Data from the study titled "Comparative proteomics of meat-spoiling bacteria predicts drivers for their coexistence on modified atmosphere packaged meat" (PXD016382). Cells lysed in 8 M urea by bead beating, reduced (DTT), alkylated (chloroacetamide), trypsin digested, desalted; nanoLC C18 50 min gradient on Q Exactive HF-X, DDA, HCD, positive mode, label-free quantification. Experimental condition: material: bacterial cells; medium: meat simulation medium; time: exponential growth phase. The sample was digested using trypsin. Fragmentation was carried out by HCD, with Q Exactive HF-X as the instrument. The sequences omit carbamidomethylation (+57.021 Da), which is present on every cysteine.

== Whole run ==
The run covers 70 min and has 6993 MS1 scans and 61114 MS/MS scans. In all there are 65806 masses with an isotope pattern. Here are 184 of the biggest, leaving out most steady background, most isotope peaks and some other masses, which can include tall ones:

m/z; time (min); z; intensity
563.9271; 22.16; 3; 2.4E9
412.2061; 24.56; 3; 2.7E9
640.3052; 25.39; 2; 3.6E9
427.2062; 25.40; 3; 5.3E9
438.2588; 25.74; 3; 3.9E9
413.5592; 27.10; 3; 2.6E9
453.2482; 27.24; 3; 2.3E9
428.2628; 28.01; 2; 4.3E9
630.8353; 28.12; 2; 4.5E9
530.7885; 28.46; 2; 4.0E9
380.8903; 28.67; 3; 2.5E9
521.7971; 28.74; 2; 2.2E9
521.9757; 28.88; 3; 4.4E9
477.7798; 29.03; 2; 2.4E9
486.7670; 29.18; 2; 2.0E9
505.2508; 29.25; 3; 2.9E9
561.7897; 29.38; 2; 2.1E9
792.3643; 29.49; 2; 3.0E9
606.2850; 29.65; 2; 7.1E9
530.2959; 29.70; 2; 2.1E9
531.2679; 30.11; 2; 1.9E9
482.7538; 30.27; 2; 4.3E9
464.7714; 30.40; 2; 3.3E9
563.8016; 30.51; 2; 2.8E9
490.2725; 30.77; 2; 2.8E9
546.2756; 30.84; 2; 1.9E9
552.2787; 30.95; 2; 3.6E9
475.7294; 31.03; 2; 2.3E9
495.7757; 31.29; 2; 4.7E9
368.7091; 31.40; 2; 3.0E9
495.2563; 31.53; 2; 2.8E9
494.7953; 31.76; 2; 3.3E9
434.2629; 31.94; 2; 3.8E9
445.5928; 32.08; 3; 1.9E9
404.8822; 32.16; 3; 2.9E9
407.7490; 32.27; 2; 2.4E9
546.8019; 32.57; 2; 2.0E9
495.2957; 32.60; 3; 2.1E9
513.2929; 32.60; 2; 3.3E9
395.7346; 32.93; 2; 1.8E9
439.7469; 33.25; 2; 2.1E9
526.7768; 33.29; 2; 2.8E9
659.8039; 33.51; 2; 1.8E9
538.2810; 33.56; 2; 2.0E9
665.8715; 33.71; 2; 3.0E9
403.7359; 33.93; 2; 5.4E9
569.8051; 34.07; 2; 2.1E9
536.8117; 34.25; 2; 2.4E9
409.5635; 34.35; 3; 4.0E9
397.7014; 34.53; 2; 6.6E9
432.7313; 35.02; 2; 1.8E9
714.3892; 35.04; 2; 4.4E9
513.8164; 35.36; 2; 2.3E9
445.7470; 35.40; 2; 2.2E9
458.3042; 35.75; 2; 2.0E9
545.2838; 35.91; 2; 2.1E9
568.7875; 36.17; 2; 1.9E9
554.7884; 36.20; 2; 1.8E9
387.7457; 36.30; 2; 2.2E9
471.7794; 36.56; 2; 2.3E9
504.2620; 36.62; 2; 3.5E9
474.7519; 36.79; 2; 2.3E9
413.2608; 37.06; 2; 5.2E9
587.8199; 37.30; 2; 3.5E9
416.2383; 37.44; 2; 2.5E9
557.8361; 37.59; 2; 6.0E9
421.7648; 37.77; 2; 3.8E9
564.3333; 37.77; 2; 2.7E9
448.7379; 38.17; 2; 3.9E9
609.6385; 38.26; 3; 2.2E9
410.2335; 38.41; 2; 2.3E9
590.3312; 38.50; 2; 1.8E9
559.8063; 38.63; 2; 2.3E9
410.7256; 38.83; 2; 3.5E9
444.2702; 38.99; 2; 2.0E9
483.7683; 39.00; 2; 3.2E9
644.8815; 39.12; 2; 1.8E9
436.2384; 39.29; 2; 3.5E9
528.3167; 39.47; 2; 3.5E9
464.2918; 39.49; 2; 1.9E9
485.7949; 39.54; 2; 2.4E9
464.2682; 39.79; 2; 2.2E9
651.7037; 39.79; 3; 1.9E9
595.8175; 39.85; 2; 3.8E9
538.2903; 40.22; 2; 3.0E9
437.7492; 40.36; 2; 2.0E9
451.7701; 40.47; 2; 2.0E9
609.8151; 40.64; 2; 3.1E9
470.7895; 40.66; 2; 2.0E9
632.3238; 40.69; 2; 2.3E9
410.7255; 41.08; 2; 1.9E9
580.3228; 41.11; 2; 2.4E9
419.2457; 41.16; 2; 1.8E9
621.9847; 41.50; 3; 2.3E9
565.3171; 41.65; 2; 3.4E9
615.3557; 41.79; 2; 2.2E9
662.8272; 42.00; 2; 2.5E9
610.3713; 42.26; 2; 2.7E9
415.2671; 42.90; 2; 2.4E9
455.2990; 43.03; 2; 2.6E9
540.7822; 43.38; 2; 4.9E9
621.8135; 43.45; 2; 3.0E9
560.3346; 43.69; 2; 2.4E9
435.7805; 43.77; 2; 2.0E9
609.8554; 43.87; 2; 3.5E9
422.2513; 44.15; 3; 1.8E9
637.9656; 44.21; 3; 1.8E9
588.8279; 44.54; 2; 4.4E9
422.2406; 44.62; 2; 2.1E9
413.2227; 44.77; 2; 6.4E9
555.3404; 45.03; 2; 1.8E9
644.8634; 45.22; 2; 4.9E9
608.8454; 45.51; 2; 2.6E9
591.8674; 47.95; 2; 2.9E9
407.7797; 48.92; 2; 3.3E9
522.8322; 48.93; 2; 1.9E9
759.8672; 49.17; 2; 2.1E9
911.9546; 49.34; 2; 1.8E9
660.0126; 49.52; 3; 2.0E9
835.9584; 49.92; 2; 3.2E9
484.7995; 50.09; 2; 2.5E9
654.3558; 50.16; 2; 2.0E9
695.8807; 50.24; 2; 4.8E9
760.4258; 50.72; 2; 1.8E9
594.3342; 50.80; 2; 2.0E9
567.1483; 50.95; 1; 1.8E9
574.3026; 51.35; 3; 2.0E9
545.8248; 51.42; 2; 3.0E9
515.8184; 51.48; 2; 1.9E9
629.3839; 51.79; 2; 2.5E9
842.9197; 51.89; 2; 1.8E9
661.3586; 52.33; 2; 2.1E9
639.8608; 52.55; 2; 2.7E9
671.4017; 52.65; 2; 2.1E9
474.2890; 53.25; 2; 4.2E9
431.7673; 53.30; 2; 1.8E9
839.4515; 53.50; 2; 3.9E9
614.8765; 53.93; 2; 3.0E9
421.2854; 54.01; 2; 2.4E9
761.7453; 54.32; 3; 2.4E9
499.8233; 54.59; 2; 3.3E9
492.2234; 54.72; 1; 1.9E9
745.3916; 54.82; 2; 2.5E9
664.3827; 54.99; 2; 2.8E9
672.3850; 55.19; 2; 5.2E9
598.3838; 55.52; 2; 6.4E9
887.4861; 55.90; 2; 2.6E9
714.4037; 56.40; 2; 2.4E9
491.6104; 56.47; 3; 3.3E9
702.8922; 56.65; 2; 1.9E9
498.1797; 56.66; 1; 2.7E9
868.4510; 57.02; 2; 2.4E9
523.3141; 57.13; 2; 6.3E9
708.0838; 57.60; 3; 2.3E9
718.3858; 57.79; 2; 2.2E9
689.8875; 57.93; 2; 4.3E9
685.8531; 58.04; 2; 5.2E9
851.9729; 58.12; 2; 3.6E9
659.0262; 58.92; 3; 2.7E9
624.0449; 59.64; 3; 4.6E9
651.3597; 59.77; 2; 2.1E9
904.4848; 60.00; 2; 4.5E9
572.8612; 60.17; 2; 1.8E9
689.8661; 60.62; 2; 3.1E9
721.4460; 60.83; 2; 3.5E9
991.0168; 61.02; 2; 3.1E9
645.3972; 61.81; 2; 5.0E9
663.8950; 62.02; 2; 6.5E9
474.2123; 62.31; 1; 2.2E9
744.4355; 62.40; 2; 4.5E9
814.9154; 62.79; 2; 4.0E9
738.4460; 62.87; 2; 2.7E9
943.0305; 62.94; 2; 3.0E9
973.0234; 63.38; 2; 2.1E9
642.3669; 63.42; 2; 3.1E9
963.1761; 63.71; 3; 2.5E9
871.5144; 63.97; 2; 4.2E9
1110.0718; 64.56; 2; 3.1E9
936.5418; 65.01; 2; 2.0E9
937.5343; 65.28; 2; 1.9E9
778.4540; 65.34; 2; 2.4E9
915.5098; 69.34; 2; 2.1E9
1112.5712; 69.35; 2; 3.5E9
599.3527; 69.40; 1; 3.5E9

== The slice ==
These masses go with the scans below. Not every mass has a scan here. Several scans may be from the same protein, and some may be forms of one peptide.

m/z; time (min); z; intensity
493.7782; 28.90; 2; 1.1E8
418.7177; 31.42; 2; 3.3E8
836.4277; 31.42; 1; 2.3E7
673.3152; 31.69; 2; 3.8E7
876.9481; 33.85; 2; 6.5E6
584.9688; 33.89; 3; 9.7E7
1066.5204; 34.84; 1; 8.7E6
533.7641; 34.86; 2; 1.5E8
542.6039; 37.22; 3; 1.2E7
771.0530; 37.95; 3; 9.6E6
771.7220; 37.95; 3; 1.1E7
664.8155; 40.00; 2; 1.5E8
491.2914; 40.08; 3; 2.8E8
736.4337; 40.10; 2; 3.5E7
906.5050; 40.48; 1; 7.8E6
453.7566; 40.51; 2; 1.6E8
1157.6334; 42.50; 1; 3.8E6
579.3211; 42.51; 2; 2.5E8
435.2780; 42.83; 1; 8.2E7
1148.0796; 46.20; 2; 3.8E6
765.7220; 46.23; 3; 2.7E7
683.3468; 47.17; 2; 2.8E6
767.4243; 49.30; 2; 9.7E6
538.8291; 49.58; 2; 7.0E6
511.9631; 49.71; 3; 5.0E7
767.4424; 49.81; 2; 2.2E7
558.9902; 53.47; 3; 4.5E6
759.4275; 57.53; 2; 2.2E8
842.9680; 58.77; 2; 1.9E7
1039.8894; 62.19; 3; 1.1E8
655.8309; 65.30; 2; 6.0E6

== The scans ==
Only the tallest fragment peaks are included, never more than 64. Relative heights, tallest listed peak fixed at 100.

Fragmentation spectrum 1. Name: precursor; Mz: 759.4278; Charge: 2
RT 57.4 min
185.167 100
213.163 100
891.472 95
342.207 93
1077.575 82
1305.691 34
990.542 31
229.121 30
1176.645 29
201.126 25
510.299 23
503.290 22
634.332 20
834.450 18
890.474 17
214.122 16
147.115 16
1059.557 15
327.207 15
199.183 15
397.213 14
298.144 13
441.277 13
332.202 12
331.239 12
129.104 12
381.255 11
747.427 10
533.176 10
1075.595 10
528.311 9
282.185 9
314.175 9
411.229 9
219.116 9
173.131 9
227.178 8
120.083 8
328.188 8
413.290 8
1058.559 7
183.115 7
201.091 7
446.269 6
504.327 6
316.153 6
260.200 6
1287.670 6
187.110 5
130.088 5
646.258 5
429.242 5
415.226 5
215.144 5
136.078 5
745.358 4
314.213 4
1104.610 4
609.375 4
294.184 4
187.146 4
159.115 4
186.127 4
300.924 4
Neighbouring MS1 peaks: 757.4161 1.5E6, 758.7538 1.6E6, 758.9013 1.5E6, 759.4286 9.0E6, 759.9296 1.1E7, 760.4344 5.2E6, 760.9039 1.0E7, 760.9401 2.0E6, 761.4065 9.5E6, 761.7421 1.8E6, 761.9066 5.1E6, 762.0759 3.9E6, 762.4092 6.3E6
Fragment annotation: y1 147.12 | y2 260.20 | y3 331.24 | y4 446.27 | y5 503.29 | y6 634.33 | y8 834.45 | y9 891.47 | y10 990.54 | y11 1077.58 | y12 1176.65 | y13 1305.69 | b2 213.16 | b3 342.21 | b4 441.28 | b5 528.31 | y1-H2O 129.10 | y1-NH3 130.09 | y4-NH3 429.24 | y11-H2O 1059.56 | y13-H2O 1287.67 | b5-H2O 510.30 | b6-H2O 609.38 | a2 185.17 | a3 314.21 | int(VS-CO) 159.12 | int(SL-CO) 173.13 | int(SL-H2O) 183.12 | int(VS) 187.11 | int(SL) 201.13 | int(VE) 229.12 | int(EVS-H2O) 298.14 | int(EVS) 316.15 | int(VEVS) 415.23
First choice: IVEVSVGSLMGDAIK
How sure: confident
From: Ribose-phosphate pyrophosphokinase (prs, A0A2R8A412)

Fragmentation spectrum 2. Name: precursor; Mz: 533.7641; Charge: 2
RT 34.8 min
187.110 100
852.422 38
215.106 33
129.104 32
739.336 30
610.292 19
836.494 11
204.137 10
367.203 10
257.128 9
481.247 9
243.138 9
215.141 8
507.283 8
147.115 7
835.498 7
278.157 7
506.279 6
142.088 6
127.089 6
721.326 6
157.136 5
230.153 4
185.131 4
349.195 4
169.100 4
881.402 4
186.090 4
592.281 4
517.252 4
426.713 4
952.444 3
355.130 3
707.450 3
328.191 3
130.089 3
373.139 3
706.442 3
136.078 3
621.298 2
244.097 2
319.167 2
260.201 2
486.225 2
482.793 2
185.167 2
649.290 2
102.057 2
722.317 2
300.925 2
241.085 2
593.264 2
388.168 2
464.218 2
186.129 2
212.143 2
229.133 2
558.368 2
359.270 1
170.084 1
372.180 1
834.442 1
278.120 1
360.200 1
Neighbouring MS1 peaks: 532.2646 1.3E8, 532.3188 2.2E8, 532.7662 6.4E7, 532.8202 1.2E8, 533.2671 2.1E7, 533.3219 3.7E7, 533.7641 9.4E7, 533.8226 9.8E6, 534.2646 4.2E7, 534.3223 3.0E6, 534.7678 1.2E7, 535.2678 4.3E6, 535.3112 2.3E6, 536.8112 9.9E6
Fragment annotation: y1 147.12 | y2 204.14 | y3 367.20 | y4 481.25 | y5 610.29 | y6 739.34 | y7 852.42 | y7^2+ 426.71 | b2 215.11 | b3 328.19 | y1-H2O 129.10 | y1-NH3 130.09 | y4-NH3 464.22 | y5-H2O 592.28 | y5-NH3 593.26 | y6-H2O 721.33 | a2 187.11 | int(LE-CO) 215.14 | int(LE) 243.14 | int(EN) 244.10 | int(NY) 278.12 | int(EEN-H2O) 355.13 | int(LEE) 372.18 | int(EEN) 373.14 | int(LEEN) 486.23 | immonium E 102.06 | immonium Y 136.08
First choice: DVLEENYGK
How sure: confident
From: Foldase protein PrsA (prsA, A0A2R7ZZU4)

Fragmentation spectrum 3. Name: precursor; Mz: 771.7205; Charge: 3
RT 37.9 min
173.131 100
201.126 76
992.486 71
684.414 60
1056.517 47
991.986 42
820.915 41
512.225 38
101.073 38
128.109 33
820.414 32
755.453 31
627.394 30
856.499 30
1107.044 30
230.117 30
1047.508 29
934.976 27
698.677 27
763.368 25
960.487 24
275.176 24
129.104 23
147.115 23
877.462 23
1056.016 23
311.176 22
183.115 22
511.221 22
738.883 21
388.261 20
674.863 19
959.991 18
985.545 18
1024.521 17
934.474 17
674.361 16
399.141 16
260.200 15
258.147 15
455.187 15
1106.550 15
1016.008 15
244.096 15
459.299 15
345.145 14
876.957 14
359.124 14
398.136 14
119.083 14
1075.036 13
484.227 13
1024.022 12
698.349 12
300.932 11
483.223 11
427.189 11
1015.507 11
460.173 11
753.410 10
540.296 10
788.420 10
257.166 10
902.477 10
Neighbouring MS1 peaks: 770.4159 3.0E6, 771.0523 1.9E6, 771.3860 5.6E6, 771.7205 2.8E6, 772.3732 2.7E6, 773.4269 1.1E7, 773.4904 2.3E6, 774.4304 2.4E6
Fragment annotation: y1 147.12 | y2 275.18 | y3 388.26 | y4 459.30 | y6 627.39 | y7 684.41 | y8 755.45 | y9 856.50 | y10 985.55 | y13^2+ 674.36 | y14^2+ 738.88 | y15^2+ 820.41 | y16^2+ 876.96 | y17^2+ 934.47 | y18^2+ 991.99 | y19^2+ 1056.02 | y20^2+ 1106.55 | b2 201.13 | y1-H2O 129.10 | y2-H2O 257.17 | y2-NH3 258.15 | y15-CH4SO^2+ 788.42 | y17-CH4SO^2+ 902.48 | y18-CH4SO^2+ 959.99 | y19-CH4SO^2+ 1024.02 | y19-NH3^2+ 1047.51 | b2-H2O 183.12 | b3-H2O 311.18 | b4-NH3 427.19 | a2 173.13 | int(TQ) 230.12 | int(QD) 244.10 | int(TQD) 345.15 | int(QDD) 359.12 | int(TQDD) 460.17 | immonium Q 101.07 | y13^2+ 13C 674.86 | y15^2+ 13C 820.92 | y16^2+ 13C 877.46 | y17^2+ 13C 934.98 | y18-CH4SO^2+ 13C 960.49 | y18^2+ 13C 992.49 | y19-CH4SO^2+ 13C 1024.52 | y19^2+ 13C 1056.52 | y20^2+ 13C 1107.04
First choice: VTQDDLYESM[Oxidation]KETAGPAALQK picked at isotope +2
How sure: confident
From: Foldase protein PrsA (prsA, A0A2R7ZZU4)

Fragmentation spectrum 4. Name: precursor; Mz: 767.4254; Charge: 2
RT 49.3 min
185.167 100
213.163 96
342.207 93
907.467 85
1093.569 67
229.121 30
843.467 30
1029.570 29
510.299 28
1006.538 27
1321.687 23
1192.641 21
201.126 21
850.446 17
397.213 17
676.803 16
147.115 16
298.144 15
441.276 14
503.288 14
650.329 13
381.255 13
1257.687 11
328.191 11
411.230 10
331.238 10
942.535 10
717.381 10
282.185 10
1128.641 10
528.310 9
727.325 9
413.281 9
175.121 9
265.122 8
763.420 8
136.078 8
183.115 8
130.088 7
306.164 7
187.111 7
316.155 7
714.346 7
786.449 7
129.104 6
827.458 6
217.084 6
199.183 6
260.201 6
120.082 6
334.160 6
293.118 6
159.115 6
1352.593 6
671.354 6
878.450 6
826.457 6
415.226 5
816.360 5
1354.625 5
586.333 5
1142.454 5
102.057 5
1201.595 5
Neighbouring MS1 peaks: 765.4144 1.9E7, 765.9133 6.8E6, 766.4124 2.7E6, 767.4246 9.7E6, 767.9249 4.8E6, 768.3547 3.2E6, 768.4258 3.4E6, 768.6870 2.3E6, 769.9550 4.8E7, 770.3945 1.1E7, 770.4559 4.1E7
Compared with scan 1, this peptide measures about 16.00 Da heavier. The peaks in common include scan 1's b2, b3, b4, b5, y1, y2, y3 and y5. Shifted by that mass: scan 1's y6 to 650.33, y8 to 850.45, y9 to 907.47, y10 to 1006.54, y11 to 1093.57.
Fragment annotation: y1 147.12 | y2 260.20 | y3 331.24 | y5 503.29 | y6 650.33 | y8 850.45 | y9 907.47 | y10 1006.54 | y11 1093.57 | y12 1192.64 | y13 1321.69 | b2 213.16 | b3 342.21 | b4 441.28 | b5 528.31 | y1-H2O 129.10 | y1-NH3 130.09 | y8-CH4SO 786.45 | y9-CH4SO 843.47 | y10-CH4SO 942.54 | y11-CH4SO 1029.57 | y12-CH4SO 1128.64 | y13-CH4SO 1257.69 | b5-H2O 510.30 | a2 185.17 | a4 413.28 | int(VS-CO) 159.12 | int(SL-H2O) 183.12 | int(VS) 187.11 | int(SL) 201.13 | int(VE) 229.12 | int(EVS-H2O) 298.14 | int(EVS) 316.16 | int(VEV) 328.19 | int(VEVS) 415.23 | immonium E 102.06
First choice: IVEVSVGSLM[Oxidation]GDAIK
How sure: confident
From: Ribose-phosphate pyrophosphokinase (prs, A0A2R8A412)

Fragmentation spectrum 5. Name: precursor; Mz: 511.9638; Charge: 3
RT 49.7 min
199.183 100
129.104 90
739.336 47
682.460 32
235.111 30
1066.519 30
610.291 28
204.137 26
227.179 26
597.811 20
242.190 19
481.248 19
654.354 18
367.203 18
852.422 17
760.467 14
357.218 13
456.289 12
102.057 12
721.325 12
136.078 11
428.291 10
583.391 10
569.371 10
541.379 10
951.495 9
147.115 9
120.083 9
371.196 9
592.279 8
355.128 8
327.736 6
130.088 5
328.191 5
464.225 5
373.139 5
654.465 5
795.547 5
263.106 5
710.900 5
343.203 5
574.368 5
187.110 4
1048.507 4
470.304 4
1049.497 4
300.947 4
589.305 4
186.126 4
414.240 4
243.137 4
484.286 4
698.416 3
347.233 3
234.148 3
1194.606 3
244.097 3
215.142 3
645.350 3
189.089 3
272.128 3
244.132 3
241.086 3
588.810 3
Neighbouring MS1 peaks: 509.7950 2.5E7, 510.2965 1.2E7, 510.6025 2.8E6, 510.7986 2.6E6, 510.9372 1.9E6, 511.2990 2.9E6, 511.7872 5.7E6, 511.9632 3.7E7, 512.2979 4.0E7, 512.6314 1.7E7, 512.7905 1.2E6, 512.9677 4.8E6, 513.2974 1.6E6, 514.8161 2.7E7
Relative to scan 2, this peptide measures about 467.36 Da heavier. The peaks in common include scan 2's y1, y2, y3, y4, y5, y6 and y7. Shifted by that mass: scan 2's b2 to 682.46 (b6 here), b3 to 795.55 (b7 here).
Fragment annotation: y1 147.12 | y2 204.14 | y3 367.20 | y4 481.25 | y5 610.29 | y6 739.34 | y7 852.42 | y8 951.50 | y9 1066.52 | y10 1194.61 | y10^2+ 597.81 | y11^2+ 654.35 | y12^2+ 710.90 | b2 227.18 | b5 583.39 | b6 682.46 | b7 795.55 | y1-H2O 129.10 | y1-NH3 130.09 | y2-H2O 186.13 | y2-NH3 187.11 | y4-NH3 464.23 | y5-H2O 592.28 | y6-H2O 721.33 | y9-H2O 1048.51 | y9-NH3 1049.50 | y10-H2O^2+ 588.81 | y11-H2O^2+ 645.35 | a2 199.18 | a6 654.47 | int(LE-CO) 215.14 | int(LK) 242.19 | int(LE) 243.14 | int(EN) 244.10 | int(KD) 244.13 | int(DVL) 328.19 | int(KDV) 343.20 | int(EEN-H2O) 355.13 | int(LKD) 357.22 | int(EEN) 373.14 | int(LKDV) 456.29 | int(ILKD) 470.30 | immonium E 102.06 | immonium Y 136.08
First choice: LILKDVLEENYGK
How sure: confident
From: Foldase protein PrsA (prsA, A0A2R7ZZU4)

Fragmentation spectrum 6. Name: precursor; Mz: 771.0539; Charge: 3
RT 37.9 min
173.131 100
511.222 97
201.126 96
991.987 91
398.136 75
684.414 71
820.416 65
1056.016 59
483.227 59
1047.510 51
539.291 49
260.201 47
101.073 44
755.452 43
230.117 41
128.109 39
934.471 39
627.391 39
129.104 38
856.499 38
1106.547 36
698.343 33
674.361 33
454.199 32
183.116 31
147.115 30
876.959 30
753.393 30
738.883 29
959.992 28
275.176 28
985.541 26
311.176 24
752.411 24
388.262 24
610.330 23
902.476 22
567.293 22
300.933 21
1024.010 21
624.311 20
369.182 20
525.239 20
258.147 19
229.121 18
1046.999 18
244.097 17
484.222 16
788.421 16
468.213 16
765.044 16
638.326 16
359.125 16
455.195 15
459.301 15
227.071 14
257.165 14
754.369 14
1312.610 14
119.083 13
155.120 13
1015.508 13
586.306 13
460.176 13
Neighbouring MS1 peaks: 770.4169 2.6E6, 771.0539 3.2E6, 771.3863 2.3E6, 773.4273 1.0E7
Fragment annotation: y1 147.12 | y2 275.18 | y3 388.26 | y4 459.30 | y6 627.39 | y7 684.41 | y8 755.45 | y9 856.50 | y10 985.54 | y13^2+ 674.36 | y14^2+ 738.88 | y15^2+ 820.42 | y16^2+ 876.96 | y17^2+ 934.47 | y18^2+ 991.99 | y19^2+ 1056.02 | y20^2+ 1106.55 | b2 201.13 | y1-H2O 129.10 | y2-H2O 257.17 | y2-NH3 258.15 | y15-CH4SO^2+ 788.42 | y17-CH4SO^2+ 902.48 | y18-CH4SO^2+ 959.99 | y19-NH3^2+ 1047.51 | b2-H2O 183.12 | b3-H2O 311.18 | a2 173.13 | parent-H2O^3+ 765.04 | int(DL) 229.12 | int(TQ) 230.12 | int(QD) 244.10 | int(QDD) 359.13 | int(TQDD) 460.18 | immonium Q 101.07
First choice: VTQDDLYESM[Oxidation]KETAGPAALQK
How sure: confident
From: Foldase protein PrsA (prsA, A0A2R7ZZU4)

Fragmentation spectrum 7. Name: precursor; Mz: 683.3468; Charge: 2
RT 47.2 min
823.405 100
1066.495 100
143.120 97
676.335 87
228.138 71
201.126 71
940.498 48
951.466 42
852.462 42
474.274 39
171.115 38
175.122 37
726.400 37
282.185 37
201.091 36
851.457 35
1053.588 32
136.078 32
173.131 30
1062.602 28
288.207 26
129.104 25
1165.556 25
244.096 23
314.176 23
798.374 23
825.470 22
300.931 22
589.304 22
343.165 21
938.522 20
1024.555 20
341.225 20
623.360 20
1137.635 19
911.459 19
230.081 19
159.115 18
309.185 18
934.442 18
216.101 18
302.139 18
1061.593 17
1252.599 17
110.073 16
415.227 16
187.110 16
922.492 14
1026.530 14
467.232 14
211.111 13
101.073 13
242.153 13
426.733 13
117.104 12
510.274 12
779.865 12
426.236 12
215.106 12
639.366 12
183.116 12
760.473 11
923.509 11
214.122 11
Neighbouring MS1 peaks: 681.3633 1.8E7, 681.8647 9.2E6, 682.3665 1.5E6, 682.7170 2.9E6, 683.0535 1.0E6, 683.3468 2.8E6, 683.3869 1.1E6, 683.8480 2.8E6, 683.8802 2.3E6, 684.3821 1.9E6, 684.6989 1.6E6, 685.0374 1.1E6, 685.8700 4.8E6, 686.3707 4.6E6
Fragment annotation: y1 175.12 | y2 288.21 | y4 474.27 | y5 589.30 | y6 676.34 | y7 823.41 | y8 951.47 | y9 1066.50 | y10 1165.56 | y11 1252.60 | b2 201.13 | b4 415.23 | y8-NH3 934.44 | y8-H2O^2+ 467.23 | b2-H2O 183.12 | b3-H2O 282.19 | a2 173.13 | int(SVD) 302.14 | int(VDQ) 343.17 | immonium Q 101.07
First choice: LSVDQFSDGEIR
How sure: confident
From: Ribose-phosphate pyrophosphokinase (prs, A0A2R8A412)
Probably mixed in: EAILDVSIDHVR/2 at m/z 683.88, with b2 201.09 | b3 314.18 | y5 639.37 | y6 726.40 | y7 825.47 | y8 940.50 | y9 1053.59

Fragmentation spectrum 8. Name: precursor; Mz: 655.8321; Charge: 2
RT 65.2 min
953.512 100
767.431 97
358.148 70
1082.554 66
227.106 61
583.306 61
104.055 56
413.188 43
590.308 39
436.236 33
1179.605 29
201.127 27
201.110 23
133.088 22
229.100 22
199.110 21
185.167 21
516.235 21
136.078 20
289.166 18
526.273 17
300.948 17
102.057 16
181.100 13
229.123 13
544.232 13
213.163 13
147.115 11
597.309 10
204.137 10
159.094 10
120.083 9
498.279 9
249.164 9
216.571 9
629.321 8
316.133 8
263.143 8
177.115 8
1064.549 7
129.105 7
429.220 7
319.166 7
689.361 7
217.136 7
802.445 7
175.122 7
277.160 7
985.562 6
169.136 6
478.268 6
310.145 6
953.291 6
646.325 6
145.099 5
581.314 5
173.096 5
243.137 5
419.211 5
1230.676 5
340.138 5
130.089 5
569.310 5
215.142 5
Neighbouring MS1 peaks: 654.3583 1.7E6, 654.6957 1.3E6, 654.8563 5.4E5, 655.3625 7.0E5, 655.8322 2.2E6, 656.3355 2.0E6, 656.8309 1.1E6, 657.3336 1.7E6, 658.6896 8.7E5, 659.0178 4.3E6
Fragment annotation: y1 175.12 | y3 289.17 | y4 436.24 | y5 583.31 | y7 767.43 | y8 953.51 | y9 1082.55 | y10 1179.61 | y10^2+ 590.31 | b3 358.15 | b4 544.23 | y4-NH3 419.21 | y6-NH3^2+ 319.17 | y9-H2O 1064.55 | b3-H2O 340.14 | a2 201.11 | a4 516.24 | int(PE-CO) 199.11 | int(PE) 227.11 | int(EW) 316.13 | int(PEW) 413.19 | int(EWL) 429.22 | int(PEWL) 526.27 | int(PEWLA) 597.31 | immonium E 102.06 | immonium M 104.06 | immonium F 120.08 | immonium W 159.09
First choice: MPEWLAFFGGR
How sure: confident
From: PTS transporter subunit EIIC (MX635_13630, A0AAW8RDA0)

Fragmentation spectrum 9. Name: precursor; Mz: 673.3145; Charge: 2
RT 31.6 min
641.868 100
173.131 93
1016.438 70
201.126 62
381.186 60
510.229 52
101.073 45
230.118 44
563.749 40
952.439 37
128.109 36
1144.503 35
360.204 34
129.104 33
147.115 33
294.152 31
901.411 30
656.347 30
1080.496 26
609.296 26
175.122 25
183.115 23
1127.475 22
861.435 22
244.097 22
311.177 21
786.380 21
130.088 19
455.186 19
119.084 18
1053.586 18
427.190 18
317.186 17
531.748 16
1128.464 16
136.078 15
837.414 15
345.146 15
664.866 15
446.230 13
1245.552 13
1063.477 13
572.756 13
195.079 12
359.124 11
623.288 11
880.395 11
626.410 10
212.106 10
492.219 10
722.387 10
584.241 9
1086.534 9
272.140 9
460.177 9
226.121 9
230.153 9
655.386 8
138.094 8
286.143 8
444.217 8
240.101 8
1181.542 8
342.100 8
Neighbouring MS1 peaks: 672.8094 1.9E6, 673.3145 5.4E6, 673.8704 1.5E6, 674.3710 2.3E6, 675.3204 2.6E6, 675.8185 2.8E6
Fragment annotation: y1 147.12 | y2 294.15 | y3 381.19 | y4 510.23 | y6 786.38 | y7 901.41 | y8 1016.44 | y9 1144.50 | y9^2+ 572.76 | y10 1245.55 | b2 201.13 | b4 444.22 | y1-H2O 129.10 | y1-NH3 130.09 | y2-CH4SO 230.15 | y3-CH4SO 317.19 | y4-CH4SO 446.23 | y4-H2O 492.22 | y5-CH4SO 609.30 | y6-CH4SO 722.39 | y7-CH4SO 837.41 | y8-CH4SO 952.44 | y9-CH4SO 1080.50 | y9-NH3 1127.48 | y9-H2O^2+ 563.75 | y10-CH4SO 1181.54 | b2-H2O 183.12 | b3-H2O 311.18 | b4-NH3 427.19 | a2 173.13 | int(TQ-H2O) 212.11 | int(TQ) 230.12 | int(QD) 244.10 | int(TQD) 345.15 | int(QDD) 359.12 | int(TQDD) 460.18 | immonium Q 101.07 | immonium Y 136.08
First choice: VTQDDLYESM[Oxidation]K picked at isotope +1
How sure: confident
From: Foldase protein PrsA (prsA, A0A2R7ZZU4)

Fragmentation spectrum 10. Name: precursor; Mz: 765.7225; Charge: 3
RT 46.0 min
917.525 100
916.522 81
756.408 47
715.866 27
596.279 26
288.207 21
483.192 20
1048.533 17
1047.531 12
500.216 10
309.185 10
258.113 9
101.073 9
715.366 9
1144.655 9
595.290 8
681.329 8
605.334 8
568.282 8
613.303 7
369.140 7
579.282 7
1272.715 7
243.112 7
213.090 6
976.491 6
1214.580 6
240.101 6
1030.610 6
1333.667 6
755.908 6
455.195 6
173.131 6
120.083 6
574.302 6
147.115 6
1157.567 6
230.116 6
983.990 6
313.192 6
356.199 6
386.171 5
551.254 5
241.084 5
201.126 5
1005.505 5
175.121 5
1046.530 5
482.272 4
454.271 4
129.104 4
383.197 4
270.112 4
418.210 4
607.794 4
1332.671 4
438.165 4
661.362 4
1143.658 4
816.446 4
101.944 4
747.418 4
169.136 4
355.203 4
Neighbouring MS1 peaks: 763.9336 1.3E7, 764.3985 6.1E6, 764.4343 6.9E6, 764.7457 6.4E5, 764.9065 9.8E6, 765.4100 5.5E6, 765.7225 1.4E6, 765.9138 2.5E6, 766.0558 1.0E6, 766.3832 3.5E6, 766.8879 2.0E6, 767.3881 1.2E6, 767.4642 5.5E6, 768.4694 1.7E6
Relative to scan 6, this peptide measures about 15.99 Da lighter. The peaks in common include that scan's b2 and y1. Shifted by that mass, divided by the ion's charge: scan 6's y18^2+ to 983.99.
Fragment annotation: y1 147.12 | y18^2+ 983.99 | b2 201.13 | a2 173.13
First choice: VTQDDLYESMKETAGPAALQK
How sure: possible
From: Foldase protein PrsA (prsA, A0A2R7ZZU4), if the peptide is right

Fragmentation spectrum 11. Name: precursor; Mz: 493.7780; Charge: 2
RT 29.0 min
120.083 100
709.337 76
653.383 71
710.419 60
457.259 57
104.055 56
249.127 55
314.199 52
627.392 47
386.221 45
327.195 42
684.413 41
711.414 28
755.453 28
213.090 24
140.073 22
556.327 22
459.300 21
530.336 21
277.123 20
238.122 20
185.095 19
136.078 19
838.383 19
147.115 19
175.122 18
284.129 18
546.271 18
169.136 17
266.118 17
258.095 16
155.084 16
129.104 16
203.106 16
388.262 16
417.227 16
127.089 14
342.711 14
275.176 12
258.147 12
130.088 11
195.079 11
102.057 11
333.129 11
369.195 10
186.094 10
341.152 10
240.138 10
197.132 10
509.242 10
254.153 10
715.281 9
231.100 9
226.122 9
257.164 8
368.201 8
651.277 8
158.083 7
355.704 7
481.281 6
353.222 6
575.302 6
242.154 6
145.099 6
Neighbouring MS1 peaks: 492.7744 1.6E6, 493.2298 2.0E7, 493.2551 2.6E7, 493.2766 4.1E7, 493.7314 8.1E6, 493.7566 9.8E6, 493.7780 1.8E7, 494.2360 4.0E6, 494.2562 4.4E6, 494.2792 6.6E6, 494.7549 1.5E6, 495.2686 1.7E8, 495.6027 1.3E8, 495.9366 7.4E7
Fragment annotation: y1 147.12 | y2 275.18 | y3 388.26 | y4 459.30 | y5 530.34 | y6 627.39 | y6^2+ 314.20 | y7 684.41 | y7^2+ 342.71 | y8 755.45 | b2 231.10 | y1-H2O 129.10 | y1-NH3 130.09 | y2-H2O 257.16 | y2-NH3 258.15 | b2-H2O 213.09 | b3-H2O 284.13 | b4-H2O 341.15 | b6-H2O 509.24 | a1 102.06 | a2 203.11 | int(AGP) 226.12 | int(PAA) 240.14 | int(PAAL) 353.22 | int(PAALQ) 481.28
First choice: ETAGPAALQK picked at isotope +1
How sure: confident
From: Foldase protein PrsA (prsA, A0A2R7ZZU4)

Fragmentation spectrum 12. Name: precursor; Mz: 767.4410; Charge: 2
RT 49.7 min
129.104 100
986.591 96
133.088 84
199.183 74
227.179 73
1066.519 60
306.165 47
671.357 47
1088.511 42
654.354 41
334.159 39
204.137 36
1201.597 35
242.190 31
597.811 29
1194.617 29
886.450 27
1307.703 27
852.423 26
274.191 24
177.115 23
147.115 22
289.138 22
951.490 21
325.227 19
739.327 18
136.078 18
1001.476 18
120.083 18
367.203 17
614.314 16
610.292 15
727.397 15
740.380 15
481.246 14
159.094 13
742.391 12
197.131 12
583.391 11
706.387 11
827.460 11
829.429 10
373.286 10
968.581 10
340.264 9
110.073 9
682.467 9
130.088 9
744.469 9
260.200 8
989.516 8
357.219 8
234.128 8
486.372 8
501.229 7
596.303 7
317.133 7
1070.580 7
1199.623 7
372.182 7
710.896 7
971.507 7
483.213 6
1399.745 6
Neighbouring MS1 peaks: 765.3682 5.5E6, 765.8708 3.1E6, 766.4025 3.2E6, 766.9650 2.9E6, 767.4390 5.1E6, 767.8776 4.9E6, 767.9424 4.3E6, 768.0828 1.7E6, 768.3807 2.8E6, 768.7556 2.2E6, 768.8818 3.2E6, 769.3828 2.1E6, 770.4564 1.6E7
Same neutral mass as scan 5, in a different charge state and at about the same time. Recurring here: that scan's y5, y7, y8, y9, y10, y10^2+, y11^2+ and y12^2+.
Fragment annotation: y1 147.12 | y2 204.14 | y3 367.20 | y4 481.25 | y5 610.29 | y7 852.42 | y8 951.49 | y9 1066.52 | y10 1194.62 | y10^2+ 597.81 | y11 1307.70 | y11^2+ 654.35 | y12^2+ 710.90 | b2 227.18 | b3 340.26 | b5 583.39 | y1-H2O 129.10 | y1-NH3 130.09 | a2 199.18 | int(LKD) 357.22 | int(LEE) 372.18 | immonium Y 136.08
First choice: LILKDVLEENYGK
How sure: confident
From: Foldase protein PrsA (prsA, A0A2R7ZZU4)

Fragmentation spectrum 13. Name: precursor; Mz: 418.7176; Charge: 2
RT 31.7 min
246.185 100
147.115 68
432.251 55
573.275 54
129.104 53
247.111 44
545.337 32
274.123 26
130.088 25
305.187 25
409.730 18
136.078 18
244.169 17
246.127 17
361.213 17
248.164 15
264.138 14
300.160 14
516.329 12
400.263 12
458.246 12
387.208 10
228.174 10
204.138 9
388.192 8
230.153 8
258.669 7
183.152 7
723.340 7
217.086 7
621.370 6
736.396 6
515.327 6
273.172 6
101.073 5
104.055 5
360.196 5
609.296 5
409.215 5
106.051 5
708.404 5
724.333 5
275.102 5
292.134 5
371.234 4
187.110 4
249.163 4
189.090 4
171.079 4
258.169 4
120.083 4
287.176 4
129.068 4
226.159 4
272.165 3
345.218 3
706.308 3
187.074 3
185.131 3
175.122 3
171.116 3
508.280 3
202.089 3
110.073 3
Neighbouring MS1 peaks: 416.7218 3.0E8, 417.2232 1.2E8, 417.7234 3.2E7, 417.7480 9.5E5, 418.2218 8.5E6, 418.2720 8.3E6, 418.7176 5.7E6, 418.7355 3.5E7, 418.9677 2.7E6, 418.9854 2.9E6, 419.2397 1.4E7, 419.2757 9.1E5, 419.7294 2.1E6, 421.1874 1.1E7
Fragment annotation: y1 147.12 | y3 409.22 | y5 609.30 | y6 723.34 | y1-NH3 130.09 | y6-NH3 706.31 | immonium F 120.08
First choice: INAEFDK
How sure: probable
From: Foldase protein PrsA (prsA, A0A2R7ZZU4)

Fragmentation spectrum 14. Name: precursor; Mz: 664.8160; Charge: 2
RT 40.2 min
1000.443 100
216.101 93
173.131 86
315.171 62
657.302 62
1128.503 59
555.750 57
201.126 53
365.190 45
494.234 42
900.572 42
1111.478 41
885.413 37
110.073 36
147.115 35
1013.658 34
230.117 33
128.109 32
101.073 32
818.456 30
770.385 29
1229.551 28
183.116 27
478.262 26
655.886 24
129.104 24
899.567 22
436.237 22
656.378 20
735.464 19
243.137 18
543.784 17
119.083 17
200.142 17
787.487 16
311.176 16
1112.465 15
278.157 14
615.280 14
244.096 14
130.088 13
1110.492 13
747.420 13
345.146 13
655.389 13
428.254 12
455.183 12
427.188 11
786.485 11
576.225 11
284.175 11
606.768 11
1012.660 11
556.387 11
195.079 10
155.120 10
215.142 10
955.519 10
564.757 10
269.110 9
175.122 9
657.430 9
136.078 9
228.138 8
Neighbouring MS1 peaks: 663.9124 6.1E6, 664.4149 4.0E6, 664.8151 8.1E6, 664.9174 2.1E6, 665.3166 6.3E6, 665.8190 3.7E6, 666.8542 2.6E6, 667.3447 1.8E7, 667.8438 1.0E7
Against scan 6, the neutral mass is about 982.52 Da lighter. The peaks in common include scan 6's b2 and y1. Shifted by that mass, divided by the ion's charge: scan 6's y19^2+ to 564.76 (y9^2+ here), y20^2+ to 615.28 (y10^2+ here).
Fragment annotation: y1 147.12 | y2 278.16 | y3 365.19 | y4 494.23 | y5 657.30 | y6 770.39 | y7 885.41 | y8 1000.44 | y9 1128.50 | y9^2+ 564.76 | y10 1229.55 | y10^2+ 615.28 | b2 201.13 | y1-H2O 129.10 | y1-NH3 130.09 | y9-H2O 1110.49 | y9-NH3 1111.48 | y9-H2O^2+ 555.75 | y10-NH3^2+ 606.77 | b2-H2O 183.12 | b3-H2O 311.18 | b4-NH3 427.19 | a2 173.13 | int(TQ) 230.12 | int(QD) 244.10 | int(TQD) 345.15 | immonium Q 101.07 | immonium Y 136.08
First choice: VTQDDLYESMK
How sure: confident
From: Foldase protein PrsA (prsA, A0A2R7ZZU4)
Probably mixed in: TNVIIETPALKK/2 at m/z 663.91, with b2 216.10 | b3 315.17 | b4 428.25 | y5 556.39 | y7 786.49 | y8 899.57 | y9 1012.66

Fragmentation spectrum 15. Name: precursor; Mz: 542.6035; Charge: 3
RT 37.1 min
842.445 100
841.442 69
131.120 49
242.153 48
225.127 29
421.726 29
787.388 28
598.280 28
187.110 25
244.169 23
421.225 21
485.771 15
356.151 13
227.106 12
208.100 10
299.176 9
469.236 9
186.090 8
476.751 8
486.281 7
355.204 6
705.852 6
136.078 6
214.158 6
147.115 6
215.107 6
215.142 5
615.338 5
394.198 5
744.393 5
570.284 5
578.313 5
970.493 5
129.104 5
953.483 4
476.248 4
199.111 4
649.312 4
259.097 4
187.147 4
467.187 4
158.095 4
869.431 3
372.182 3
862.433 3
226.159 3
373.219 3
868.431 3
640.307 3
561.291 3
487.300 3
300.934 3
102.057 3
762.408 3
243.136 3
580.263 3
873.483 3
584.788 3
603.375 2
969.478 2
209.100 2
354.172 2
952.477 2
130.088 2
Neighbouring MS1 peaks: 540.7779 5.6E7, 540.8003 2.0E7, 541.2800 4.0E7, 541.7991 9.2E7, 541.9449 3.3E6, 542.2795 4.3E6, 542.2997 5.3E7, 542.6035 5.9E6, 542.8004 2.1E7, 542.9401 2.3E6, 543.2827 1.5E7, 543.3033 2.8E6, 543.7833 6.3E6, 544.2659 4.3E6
Fragment annotation: y1 147.12 | y7 762.41 | y10^2+ 584.79 | y11^2+ 649.31 | y12^2+ 705.85 | b2 215.11 | y1-H2O 129.10 | y1-NH3 130.09 | y7-H2O 744.39 | y11-H2O^2+ 640.31 | a2 187.11 | immonium E 102.06 | immonium Y 136.08
First choice: DVLEENYGKDVTDK picked at isotope +1
How sure: likely
From: Foldase protein PrsA (prsA, A0A2R7ZZU4), if the peptide is right

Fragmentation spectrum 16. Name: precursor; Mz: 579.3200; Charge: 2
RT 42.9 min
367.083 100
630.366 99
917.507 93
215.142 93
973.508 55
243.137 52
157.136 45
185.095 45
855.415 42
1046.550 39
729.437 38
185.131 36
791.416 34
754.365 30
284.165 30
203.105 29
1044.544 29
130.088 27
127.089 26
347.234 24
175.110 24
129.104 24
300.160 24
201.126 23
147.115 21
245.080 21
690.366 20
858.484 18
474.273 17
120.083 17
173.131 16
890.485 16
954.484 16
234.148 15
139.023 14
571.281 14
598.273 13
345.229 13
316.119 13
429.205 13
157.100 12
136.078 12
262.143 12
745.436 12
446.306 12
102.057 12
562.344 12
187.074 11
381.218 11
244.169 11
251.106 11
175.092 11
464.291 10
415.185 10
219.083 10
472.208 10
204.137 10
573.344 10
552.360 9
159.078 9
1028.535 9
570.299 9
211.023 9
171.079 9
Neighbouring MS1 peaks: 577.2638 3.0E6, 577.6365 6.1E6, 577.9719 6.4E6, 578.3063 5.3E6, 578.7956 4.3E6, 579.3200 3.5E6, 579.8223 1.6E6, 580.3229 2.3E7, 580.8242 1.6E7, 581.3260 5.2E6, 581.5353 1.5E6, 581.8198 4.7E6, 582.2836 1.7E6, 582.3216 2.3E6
Fragment annotation: y3 345.23 | y4 474.27 | y5 573.34 | y6 630.37 | y7 729.44 | y8 858.48 | y9 973.51 | y10 1044.54 | b2 185.13 | b3 300.16 | b4 429.21 | a2 157.14 | int(ADE) 316.12 | int(ADEV) 415.19 | immonium E 102.06
First choice: IADEVGVELGR
How sure: confident
From: Ribose-phosphate pyrophosphokinase (prs, A0A2R8A412)

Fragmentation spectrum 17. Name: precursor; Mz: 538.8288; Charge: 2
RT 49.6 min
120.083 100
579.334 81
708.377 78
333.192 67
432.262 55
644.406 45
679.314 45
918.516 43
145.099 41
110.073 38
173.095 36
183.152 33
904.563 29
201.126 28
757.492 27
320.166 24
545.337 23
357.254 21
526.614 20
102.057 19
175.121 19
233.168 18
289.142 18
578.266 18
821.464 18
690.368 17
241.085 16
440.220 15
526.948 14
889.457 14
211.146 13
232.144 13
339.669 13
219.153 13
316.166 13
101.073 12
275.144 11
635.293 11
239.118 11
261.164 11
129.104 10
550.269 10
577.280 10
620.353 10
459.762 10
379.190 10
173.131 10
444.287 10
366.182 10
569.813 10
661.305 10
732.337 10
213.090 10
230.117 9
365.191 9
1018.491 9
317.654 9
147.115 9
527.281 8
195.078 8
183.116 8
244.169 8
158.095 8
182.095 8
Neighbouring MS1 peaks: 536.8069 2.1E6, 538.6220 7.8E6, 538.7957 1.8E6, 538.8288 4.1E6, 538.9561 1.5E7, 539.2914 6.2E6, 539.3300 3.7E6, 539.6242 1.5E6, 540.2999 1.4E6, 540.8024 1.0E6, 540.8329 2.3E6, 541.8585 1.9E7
Fragment annotation: y1 147.12 | y3 357.25 | y4 444.29 | y5 545.34 | y6 644.41 | y7 757.49 | y8 904.56 | b2 173.10 | b3 320.17 | y1-H2O 129.10 | a2 145.10 | immonium F 120.08
First choice: TAFLVTSPIK
How sure: confident
From: PTS transporter subunit EIIC (MX635_13630, A0AAW8RDA0)
Probably mixed in: QESLHTPIEFVTGR/3 at m/z 538.62, with y1 175.12 | y2 232.14 | y3 333.19 | y4 432.26 | y5 579.33 | y6 708.38 | y7 821.46 | y8 918.52

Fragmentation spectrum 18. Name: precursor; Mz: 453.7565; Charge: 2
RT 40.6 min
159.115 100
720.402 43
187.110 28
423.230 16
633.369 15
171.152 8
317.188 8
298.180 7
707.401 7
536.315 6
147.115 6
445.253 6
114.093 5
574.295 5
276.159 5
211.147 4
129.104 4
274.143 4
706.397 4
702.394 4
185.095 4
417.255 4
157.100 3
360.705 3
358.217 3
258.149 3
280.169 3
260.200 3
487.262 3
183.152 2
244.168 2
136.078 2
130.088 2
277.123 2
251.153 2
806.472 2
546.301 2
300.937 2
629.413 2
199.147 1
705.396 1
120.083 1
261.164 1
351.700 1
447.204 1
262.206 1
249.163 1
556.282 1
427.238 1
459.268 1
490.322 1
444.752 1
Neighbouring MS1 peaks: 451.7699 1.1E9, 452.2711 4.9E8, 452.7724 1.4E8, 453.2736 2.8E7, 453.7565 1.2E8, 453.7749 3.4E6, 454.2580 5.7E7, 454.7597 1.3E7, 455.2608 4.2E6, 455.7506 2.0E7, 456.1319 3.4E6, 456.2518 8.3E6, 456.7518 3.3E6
Fragment annotation: y1 147.12 | y2 276.16 | y3 423.23 | y4 536.32 | y5 633.37 | y5^2+ 317.19 | y6 720.40 | y6^2+ 360.71 | b2 187.11 | b3 274.14 | y1-H2O 129.10 | y1-NH3 130.09 | y2-H2O 258.15 | y6-H2O 702.39 | y6-H2O^2+ 351.70 | a2 159.12 | parent-H2O^2+ 444.75 | int(SP-CO) 157.10 | int(PL-CO) 183.15 | int(SP) 185.10 | int(PL) 211.15 | int(LF) 261.16 | int(FE) 277.12 | int(SPL-H2O) 280.17 | int(SPL) 298.18 | int(PLF) 358.22 | int(SPLF) 445.25 | int(PLFE) 487.26 | immonium F 120.08
First choice: SVSPLFEK
How sure: confident
From: Ribose-phosphate pyrophosphokinase (prs, A0A2R8A412)

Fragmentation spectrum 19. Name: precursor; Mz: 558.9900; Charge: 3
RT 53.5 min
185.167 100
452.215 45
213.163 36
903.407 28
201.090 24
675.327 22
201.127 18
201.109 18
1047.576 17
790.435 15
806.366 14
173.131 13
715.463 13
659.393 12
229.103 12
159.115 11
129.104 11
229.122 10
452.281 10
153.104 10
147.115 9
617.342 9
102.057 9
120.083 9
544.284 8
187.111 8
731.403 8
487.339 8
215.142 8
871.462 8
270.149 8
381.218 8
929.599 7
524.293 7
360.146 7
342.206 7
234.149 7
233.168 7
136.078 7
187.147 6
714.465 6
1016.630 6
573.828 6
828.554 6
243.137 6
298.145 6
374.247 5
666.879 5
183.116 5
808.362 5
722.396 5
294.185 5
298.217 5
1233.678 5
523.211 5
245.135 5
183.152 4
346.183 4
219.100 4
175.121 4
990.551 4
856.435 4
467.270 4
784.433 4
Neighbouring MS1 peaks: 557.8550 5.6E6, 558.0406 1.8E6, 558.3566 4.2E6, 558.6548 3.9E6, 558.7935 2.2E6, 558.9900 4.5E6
Fragment annotation: y1 175.12 | y4 487.34 | y6 659.39 | y7 790.44 | y9 990.55 | y10 1047.58 | y10^2+ 524.29 | y11^2+ 573.83 | y12 1233.68 | y12^2+ 617.34 | y13^2+ 666.88 | y14^2+ 731.40 | b2 213.16 | b3 342.21 | y14-H2O^2+ 722.40 | a2 185.17 | immonium E 102.06
First choice: IVEVSVGSLMGDAIKR picked at isotope +1
How sure: confident
From: Ribose-phosphate pyrophosphokinase (prs, A0A2R8A412)

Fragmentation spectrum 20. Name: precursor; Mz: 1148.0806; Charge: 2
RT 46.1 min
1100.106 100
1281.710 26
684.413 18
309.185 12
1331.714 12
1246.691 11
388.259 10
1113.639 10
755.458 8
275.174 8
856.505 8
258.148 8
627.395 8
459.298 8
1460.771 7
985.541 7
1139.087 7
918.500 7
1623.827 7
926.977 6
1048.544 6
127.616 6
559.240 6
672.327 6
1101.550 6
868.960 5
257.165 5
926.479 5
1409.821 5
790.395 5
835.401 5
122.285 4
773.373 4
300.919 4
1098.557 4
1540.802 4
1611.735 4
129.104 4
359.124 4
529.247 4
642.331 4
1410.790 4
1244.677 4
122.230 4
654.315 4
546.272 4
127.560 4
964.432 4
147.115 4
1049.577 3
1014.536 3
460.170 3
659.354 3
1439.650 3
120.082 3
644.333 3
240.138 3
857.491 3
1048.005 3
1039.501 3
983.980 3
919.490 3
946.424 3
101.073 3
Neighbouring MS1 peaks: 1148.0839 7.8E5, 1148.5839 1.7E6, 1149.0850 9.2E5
Compared with scan 6, this peptide measures about 15.99 Da lighter. Recurring here: that scan's y2, y3, y4, y6, y7, y8, y9 and y10. Moved by the same mass, divided by the ion's charge: scan 6's y16^2+ to 868.96, y17^2+ to 926.48, y18^2+ to 983.98, y19^2+ to 1048.01.
Fragment annotation: y1 147.12 | y2 275.17 | y3 388.26 | y4 459.30 | y6 627.40 | y7 684.41 | y8 755.46 | y9 856.51 | y10 985.54 | y11 1113.64 | y12 1244.68 | y13 1331.71 | y14 1460.77 | y15 1623.83 | y16^2+ 868.96 | y17^2+ 926.48 | y18^2+ 983.98 | y19^2+ 1048.01 | b5 559.24 | b6 672.33 | b7 835.40 | b8 964.43 | b12 1439.65 | b14 1611.74 | y1-H2O 129.10 | y2-H2O 257.17 | y2-NH3 258.15 | y19-NH3^2+ 1039.50 | b6-H2O 654.32 | b8-H2O 946.42 | a6 644.33 | int(PAA) 240.14 | int(QDD) 359.12 | int(TQDD) 460.17 | immonium Q 101.07 | y17^2+ 13C 926.98
First choice: VTQDDLYESMKETAGPAALQK
How sure: confident
From: Foldase protein PrsA (prsA, A0A2R7ZZU4)

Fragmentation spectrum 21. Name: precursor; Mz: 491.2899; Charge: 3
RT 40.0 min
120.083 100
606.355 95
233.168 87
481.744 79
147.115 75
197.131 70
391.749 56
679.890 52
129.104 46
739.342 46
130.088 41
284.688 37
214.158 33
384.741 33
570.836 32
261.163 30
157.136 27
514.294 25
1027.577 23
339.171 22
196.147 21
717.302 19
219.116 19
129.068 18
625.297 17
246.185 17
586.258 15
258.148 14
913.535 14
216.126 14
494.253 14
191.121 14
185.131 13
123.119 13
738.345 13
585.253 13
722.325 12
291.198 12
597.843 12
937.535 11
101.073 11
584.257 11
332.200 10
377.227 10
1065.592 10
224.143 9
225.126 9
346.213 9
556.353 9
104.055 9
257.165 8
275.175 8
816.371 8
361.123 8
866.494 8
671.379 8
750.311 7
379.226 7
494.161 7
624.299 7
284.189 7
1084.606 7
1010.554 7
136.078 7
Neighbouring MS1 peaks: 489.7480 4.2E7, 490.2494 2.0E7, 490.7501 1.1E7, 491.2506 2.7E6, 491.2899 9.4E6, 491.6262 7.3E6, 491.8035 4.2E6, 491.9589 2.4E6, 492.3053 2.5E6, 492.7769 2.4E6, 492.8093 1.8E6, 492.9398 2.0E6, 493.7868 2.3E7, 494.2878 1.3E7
Fragment annotation: y1 147.12 | y2 275.18 | y3 346.21 | y5 556.35 | y8 913.54 | y9 1027.58 | y9^2+ 514.29 | y10^2+ 570.84 | y11^2+ 606.36 | y12^2+ 679.89 | b2 261.16 | b3 332.20 | y1-H2O 129.10 | y1-NH3 130.09 | y2-H2O 257.17 | y2-NH3 258.15 | y9-NH3 1010.55 | y11-NH3^2+ 597.84 | y12-NH3^2+ 671.38 | a2 233.17 | int(AL-CO) 157.14 | int(AL) 185.13 | int(FA-CO) 191.12 | int(FA) 219.12 | immonium Q 101.07 | immonium F 120.08
First choice: IFALNSNRPLAQK
How sure: confident
From: Ribose-phosphate pyrophosphokinase (prs, A0A2R8A412)

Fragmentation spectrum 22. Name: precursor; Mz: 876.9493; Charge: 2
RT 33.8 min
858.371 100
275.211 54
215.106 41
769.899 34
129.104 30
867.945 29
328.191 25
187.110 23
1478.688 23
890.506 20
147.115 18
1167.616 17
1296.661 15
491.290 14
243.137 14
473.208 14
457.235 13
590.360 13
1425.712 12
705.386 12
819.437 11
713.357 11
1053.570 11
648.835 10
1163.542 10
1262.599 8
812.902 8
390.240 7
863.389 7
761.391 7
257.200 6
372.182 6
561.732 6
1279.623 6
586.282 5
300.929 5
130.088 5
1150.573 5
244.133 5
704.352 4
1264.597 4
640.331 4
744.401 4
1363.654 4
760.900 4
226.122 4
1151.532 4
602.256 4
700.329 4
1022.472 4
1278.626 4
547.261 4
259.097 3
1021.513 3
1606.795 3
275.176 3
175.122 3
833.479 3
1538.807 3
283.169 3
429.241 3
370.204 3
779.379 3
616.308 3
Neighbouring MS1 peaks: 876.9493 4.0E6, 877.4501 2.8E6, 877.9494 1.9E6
Relative to scan 2, this peptide measures about 686.37 Da heavier. Shared peaks include scan 2's b2, b3 and y1. Moved by the same mass: that scan's y2 to 890.51 (y8 here), y3 to 1053.57 (y9 here), y4 to 1167.62 (y10 here), y5 to 1296.66 (y11 here), y6 to 1425.71 (y12 here).
Fragment annotation: y1 147.12 | y2 275.21 | y3 390.24 | y4 491.29 | y5 590.36 | y6 705.39 | y7 833.48 | y8 890.51 | y9 1053.57 | y10 1167.62 | y11 1296.66 | y11^2+ 648.84 | y12 1425.71 | y12^2+ 713.36 | y13 1538.81 | y13^2+ 769.90 | y14^2+ 819.44 | b2 215.11 | b3 328.19 | b4 457.24 | b5 586.28 | b6 700.33 | b7 863.39 | b10 1163.54 | b11 1262.60 | b12 1363.65 | b13 1478.69 | b14 1606.80 | y1-H2O 129.10 | y1-NH3 130.09 | y2-H2O 257.20 | y11-NH3 1279.62 | y12-H2O^2+ 704.35 | y13-H2O^2+ 760.90 | y13-NH3^2+ 761.39 | a2 187.11 | a4 429.24 | parent-H2O^2+ 867.95 | int(LE) 243.14 | int(KD) 244.13 | int(EE) 259.10 | int(LEE) 372.18
First choice: DVLEENYGKDVTDKK
How sure: confident
From: Foldase protein PrsA (prsA, A0A2R7ZZU4)

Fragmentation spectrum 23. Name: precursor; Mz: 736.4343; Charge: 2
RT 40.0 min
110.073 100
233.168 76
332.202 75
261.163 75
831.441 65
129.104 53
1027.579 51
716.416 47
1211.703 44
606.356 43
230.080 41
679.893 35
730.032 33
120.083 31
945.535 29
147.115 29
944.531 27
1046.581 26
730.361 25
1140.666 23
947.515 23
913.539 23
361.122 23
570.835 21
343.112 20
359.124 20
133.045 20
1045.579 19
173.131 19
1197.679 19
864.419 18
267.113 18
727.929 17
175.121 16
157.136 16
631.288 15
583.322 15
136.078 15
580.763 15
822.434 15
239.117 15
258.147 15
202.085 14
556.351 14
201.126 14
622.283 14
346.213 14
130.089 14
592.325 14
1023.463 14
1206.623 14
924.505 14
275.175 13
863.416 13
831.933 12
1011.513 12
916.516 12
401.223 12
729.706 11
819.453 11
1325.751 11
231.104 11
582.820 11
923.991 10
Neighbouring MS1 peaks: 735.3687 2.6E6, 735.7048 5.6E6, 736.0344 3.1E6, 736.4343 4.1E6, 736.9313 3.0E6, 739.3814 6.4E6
The same neutral mass as scan 21, at another charge and at about the same time. Recurring here: that scan's y2, y3, y5, y8, y9, y10^2+, y11^2+ and y12^2+.
Fragment annotation: y1 147.12 | y2 275.18 | y3 346.21 | y5 556.35 | y8 913.54 | y9 1027.58 | y10 1140.67 | y10^2+ 570.84 | y11 1211.70 | y11^2+ 606.36 | y12^2+ 679.89 | b2 261.16 | b3 332.20 | b8 916.52 | b12 1325.75 | y1-H2O 129.10 | y1-NH3 130.09 | y2-NH3 258.15 | a2 233.17 | immonium F 120.08
First choice: IFALNSNRPLAQK
How sure: confident
From: Ribose-phosphate pyrophosphokinase (prs, A0A2R8A412)

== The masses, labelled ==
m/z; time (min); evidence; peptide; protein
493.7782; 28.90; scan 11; ETAGPAALQK picked at isotope +1; prsA
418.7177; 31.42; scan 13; INAEFDK; prsA
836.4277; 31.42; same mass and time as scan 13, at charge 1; INAEFDK; prsA
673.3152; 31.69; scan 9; VTQDDLYESM[Oxidation]K picked at isotope +1; prsA
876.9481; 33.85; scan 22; DVLEENYGKDVTDKK; prsA
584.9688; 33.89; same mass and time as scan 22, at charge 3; DVLEENYGKDVTDKK; prsA
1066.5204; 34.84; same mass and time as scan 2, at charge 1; DVLEENYGK; prsA
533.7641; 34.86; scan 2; DVLEENYGK; prsA
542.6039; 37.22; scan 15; DVLEENYGKDVTDK picked at isotope +1 (uncertain); prsA, if the peptide is right
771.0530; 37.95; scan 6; VTQDDLYESM[Oxidation]KETAGPAALQK; prsA
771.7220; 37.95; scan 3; VTQDDLYESM[Oxidation]KETAGPAALQK picked at isotope +2; prsA
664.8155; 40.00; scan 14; VTQDDLYESMK; prsA
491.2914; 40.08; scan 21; IFALNSNRPLAQK; prs
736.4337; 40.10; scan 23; IFALNSNRPLAQK; prs
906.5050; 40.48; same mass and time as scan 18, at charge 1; SVSPLFEK; prs
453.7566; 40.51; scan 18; SVSPLFEK; prs
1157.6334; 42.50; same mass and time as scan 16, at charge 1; IADEVGVELGR; prs
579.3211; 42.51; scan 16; IADEVGVELGR; prs
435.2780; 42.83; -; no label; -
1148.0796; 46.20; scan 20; VTQDDLYESMKETAGPAALQK; prsA
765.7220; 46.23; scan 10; VTQDDLYESMKETAGPAALQK (uncertain); prsA, if the peptide is right
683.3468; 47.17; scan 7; LSVDQFSDGEIR; prs
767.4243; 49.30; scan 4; IVEVSVGSLM[Oxidation]GDAIK; prs
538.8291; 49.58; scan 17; TAFLVTSPIK; PTS transporter subunit EIIC (A0AAW8RDA0)
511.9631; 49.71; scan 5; LILKDVLEENYGK; prsA
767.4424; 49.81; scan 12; LILKDVLEENYGK; prsA
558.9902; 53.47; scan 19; IVEVSVGSLMGDAIKR picked at isotope +1; prs
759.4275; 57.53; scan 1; IVEVSVGSLMGDAIK; prs
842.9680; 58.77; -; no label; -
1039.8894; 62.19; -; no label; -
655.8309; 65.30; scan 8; MPEWLAFFGGR; PTS transporter subunit EIIC (A0AAW8RDA0)

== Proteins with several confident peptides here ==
- Scans 1, 4, 7, 16, 18, 19, 21 and 23: 6 peptides of Ribose-phosphate pyrophosphokinase (prs, A0A2R8A412). These scans cover residues 12-47, 292-307 and 313-320 of its 326 residues.
- Scans 2, 3, 5, 6, 9, 11, 12, 13, 14, 20 and 22: 7 peptides of Foldase protein PrsA (prsA, A0A2R7ZZU4). These scans cover residues 33-79 of its 307 residues. Scans 10 and 15 may belong here too.
- Scans 8 and 17: 2 peptides of PTS transporter subunit EIIC (MX635_13630, A0AAW8RDA0). These scans cover residues 92-101 and 136-146 of its 172 residues.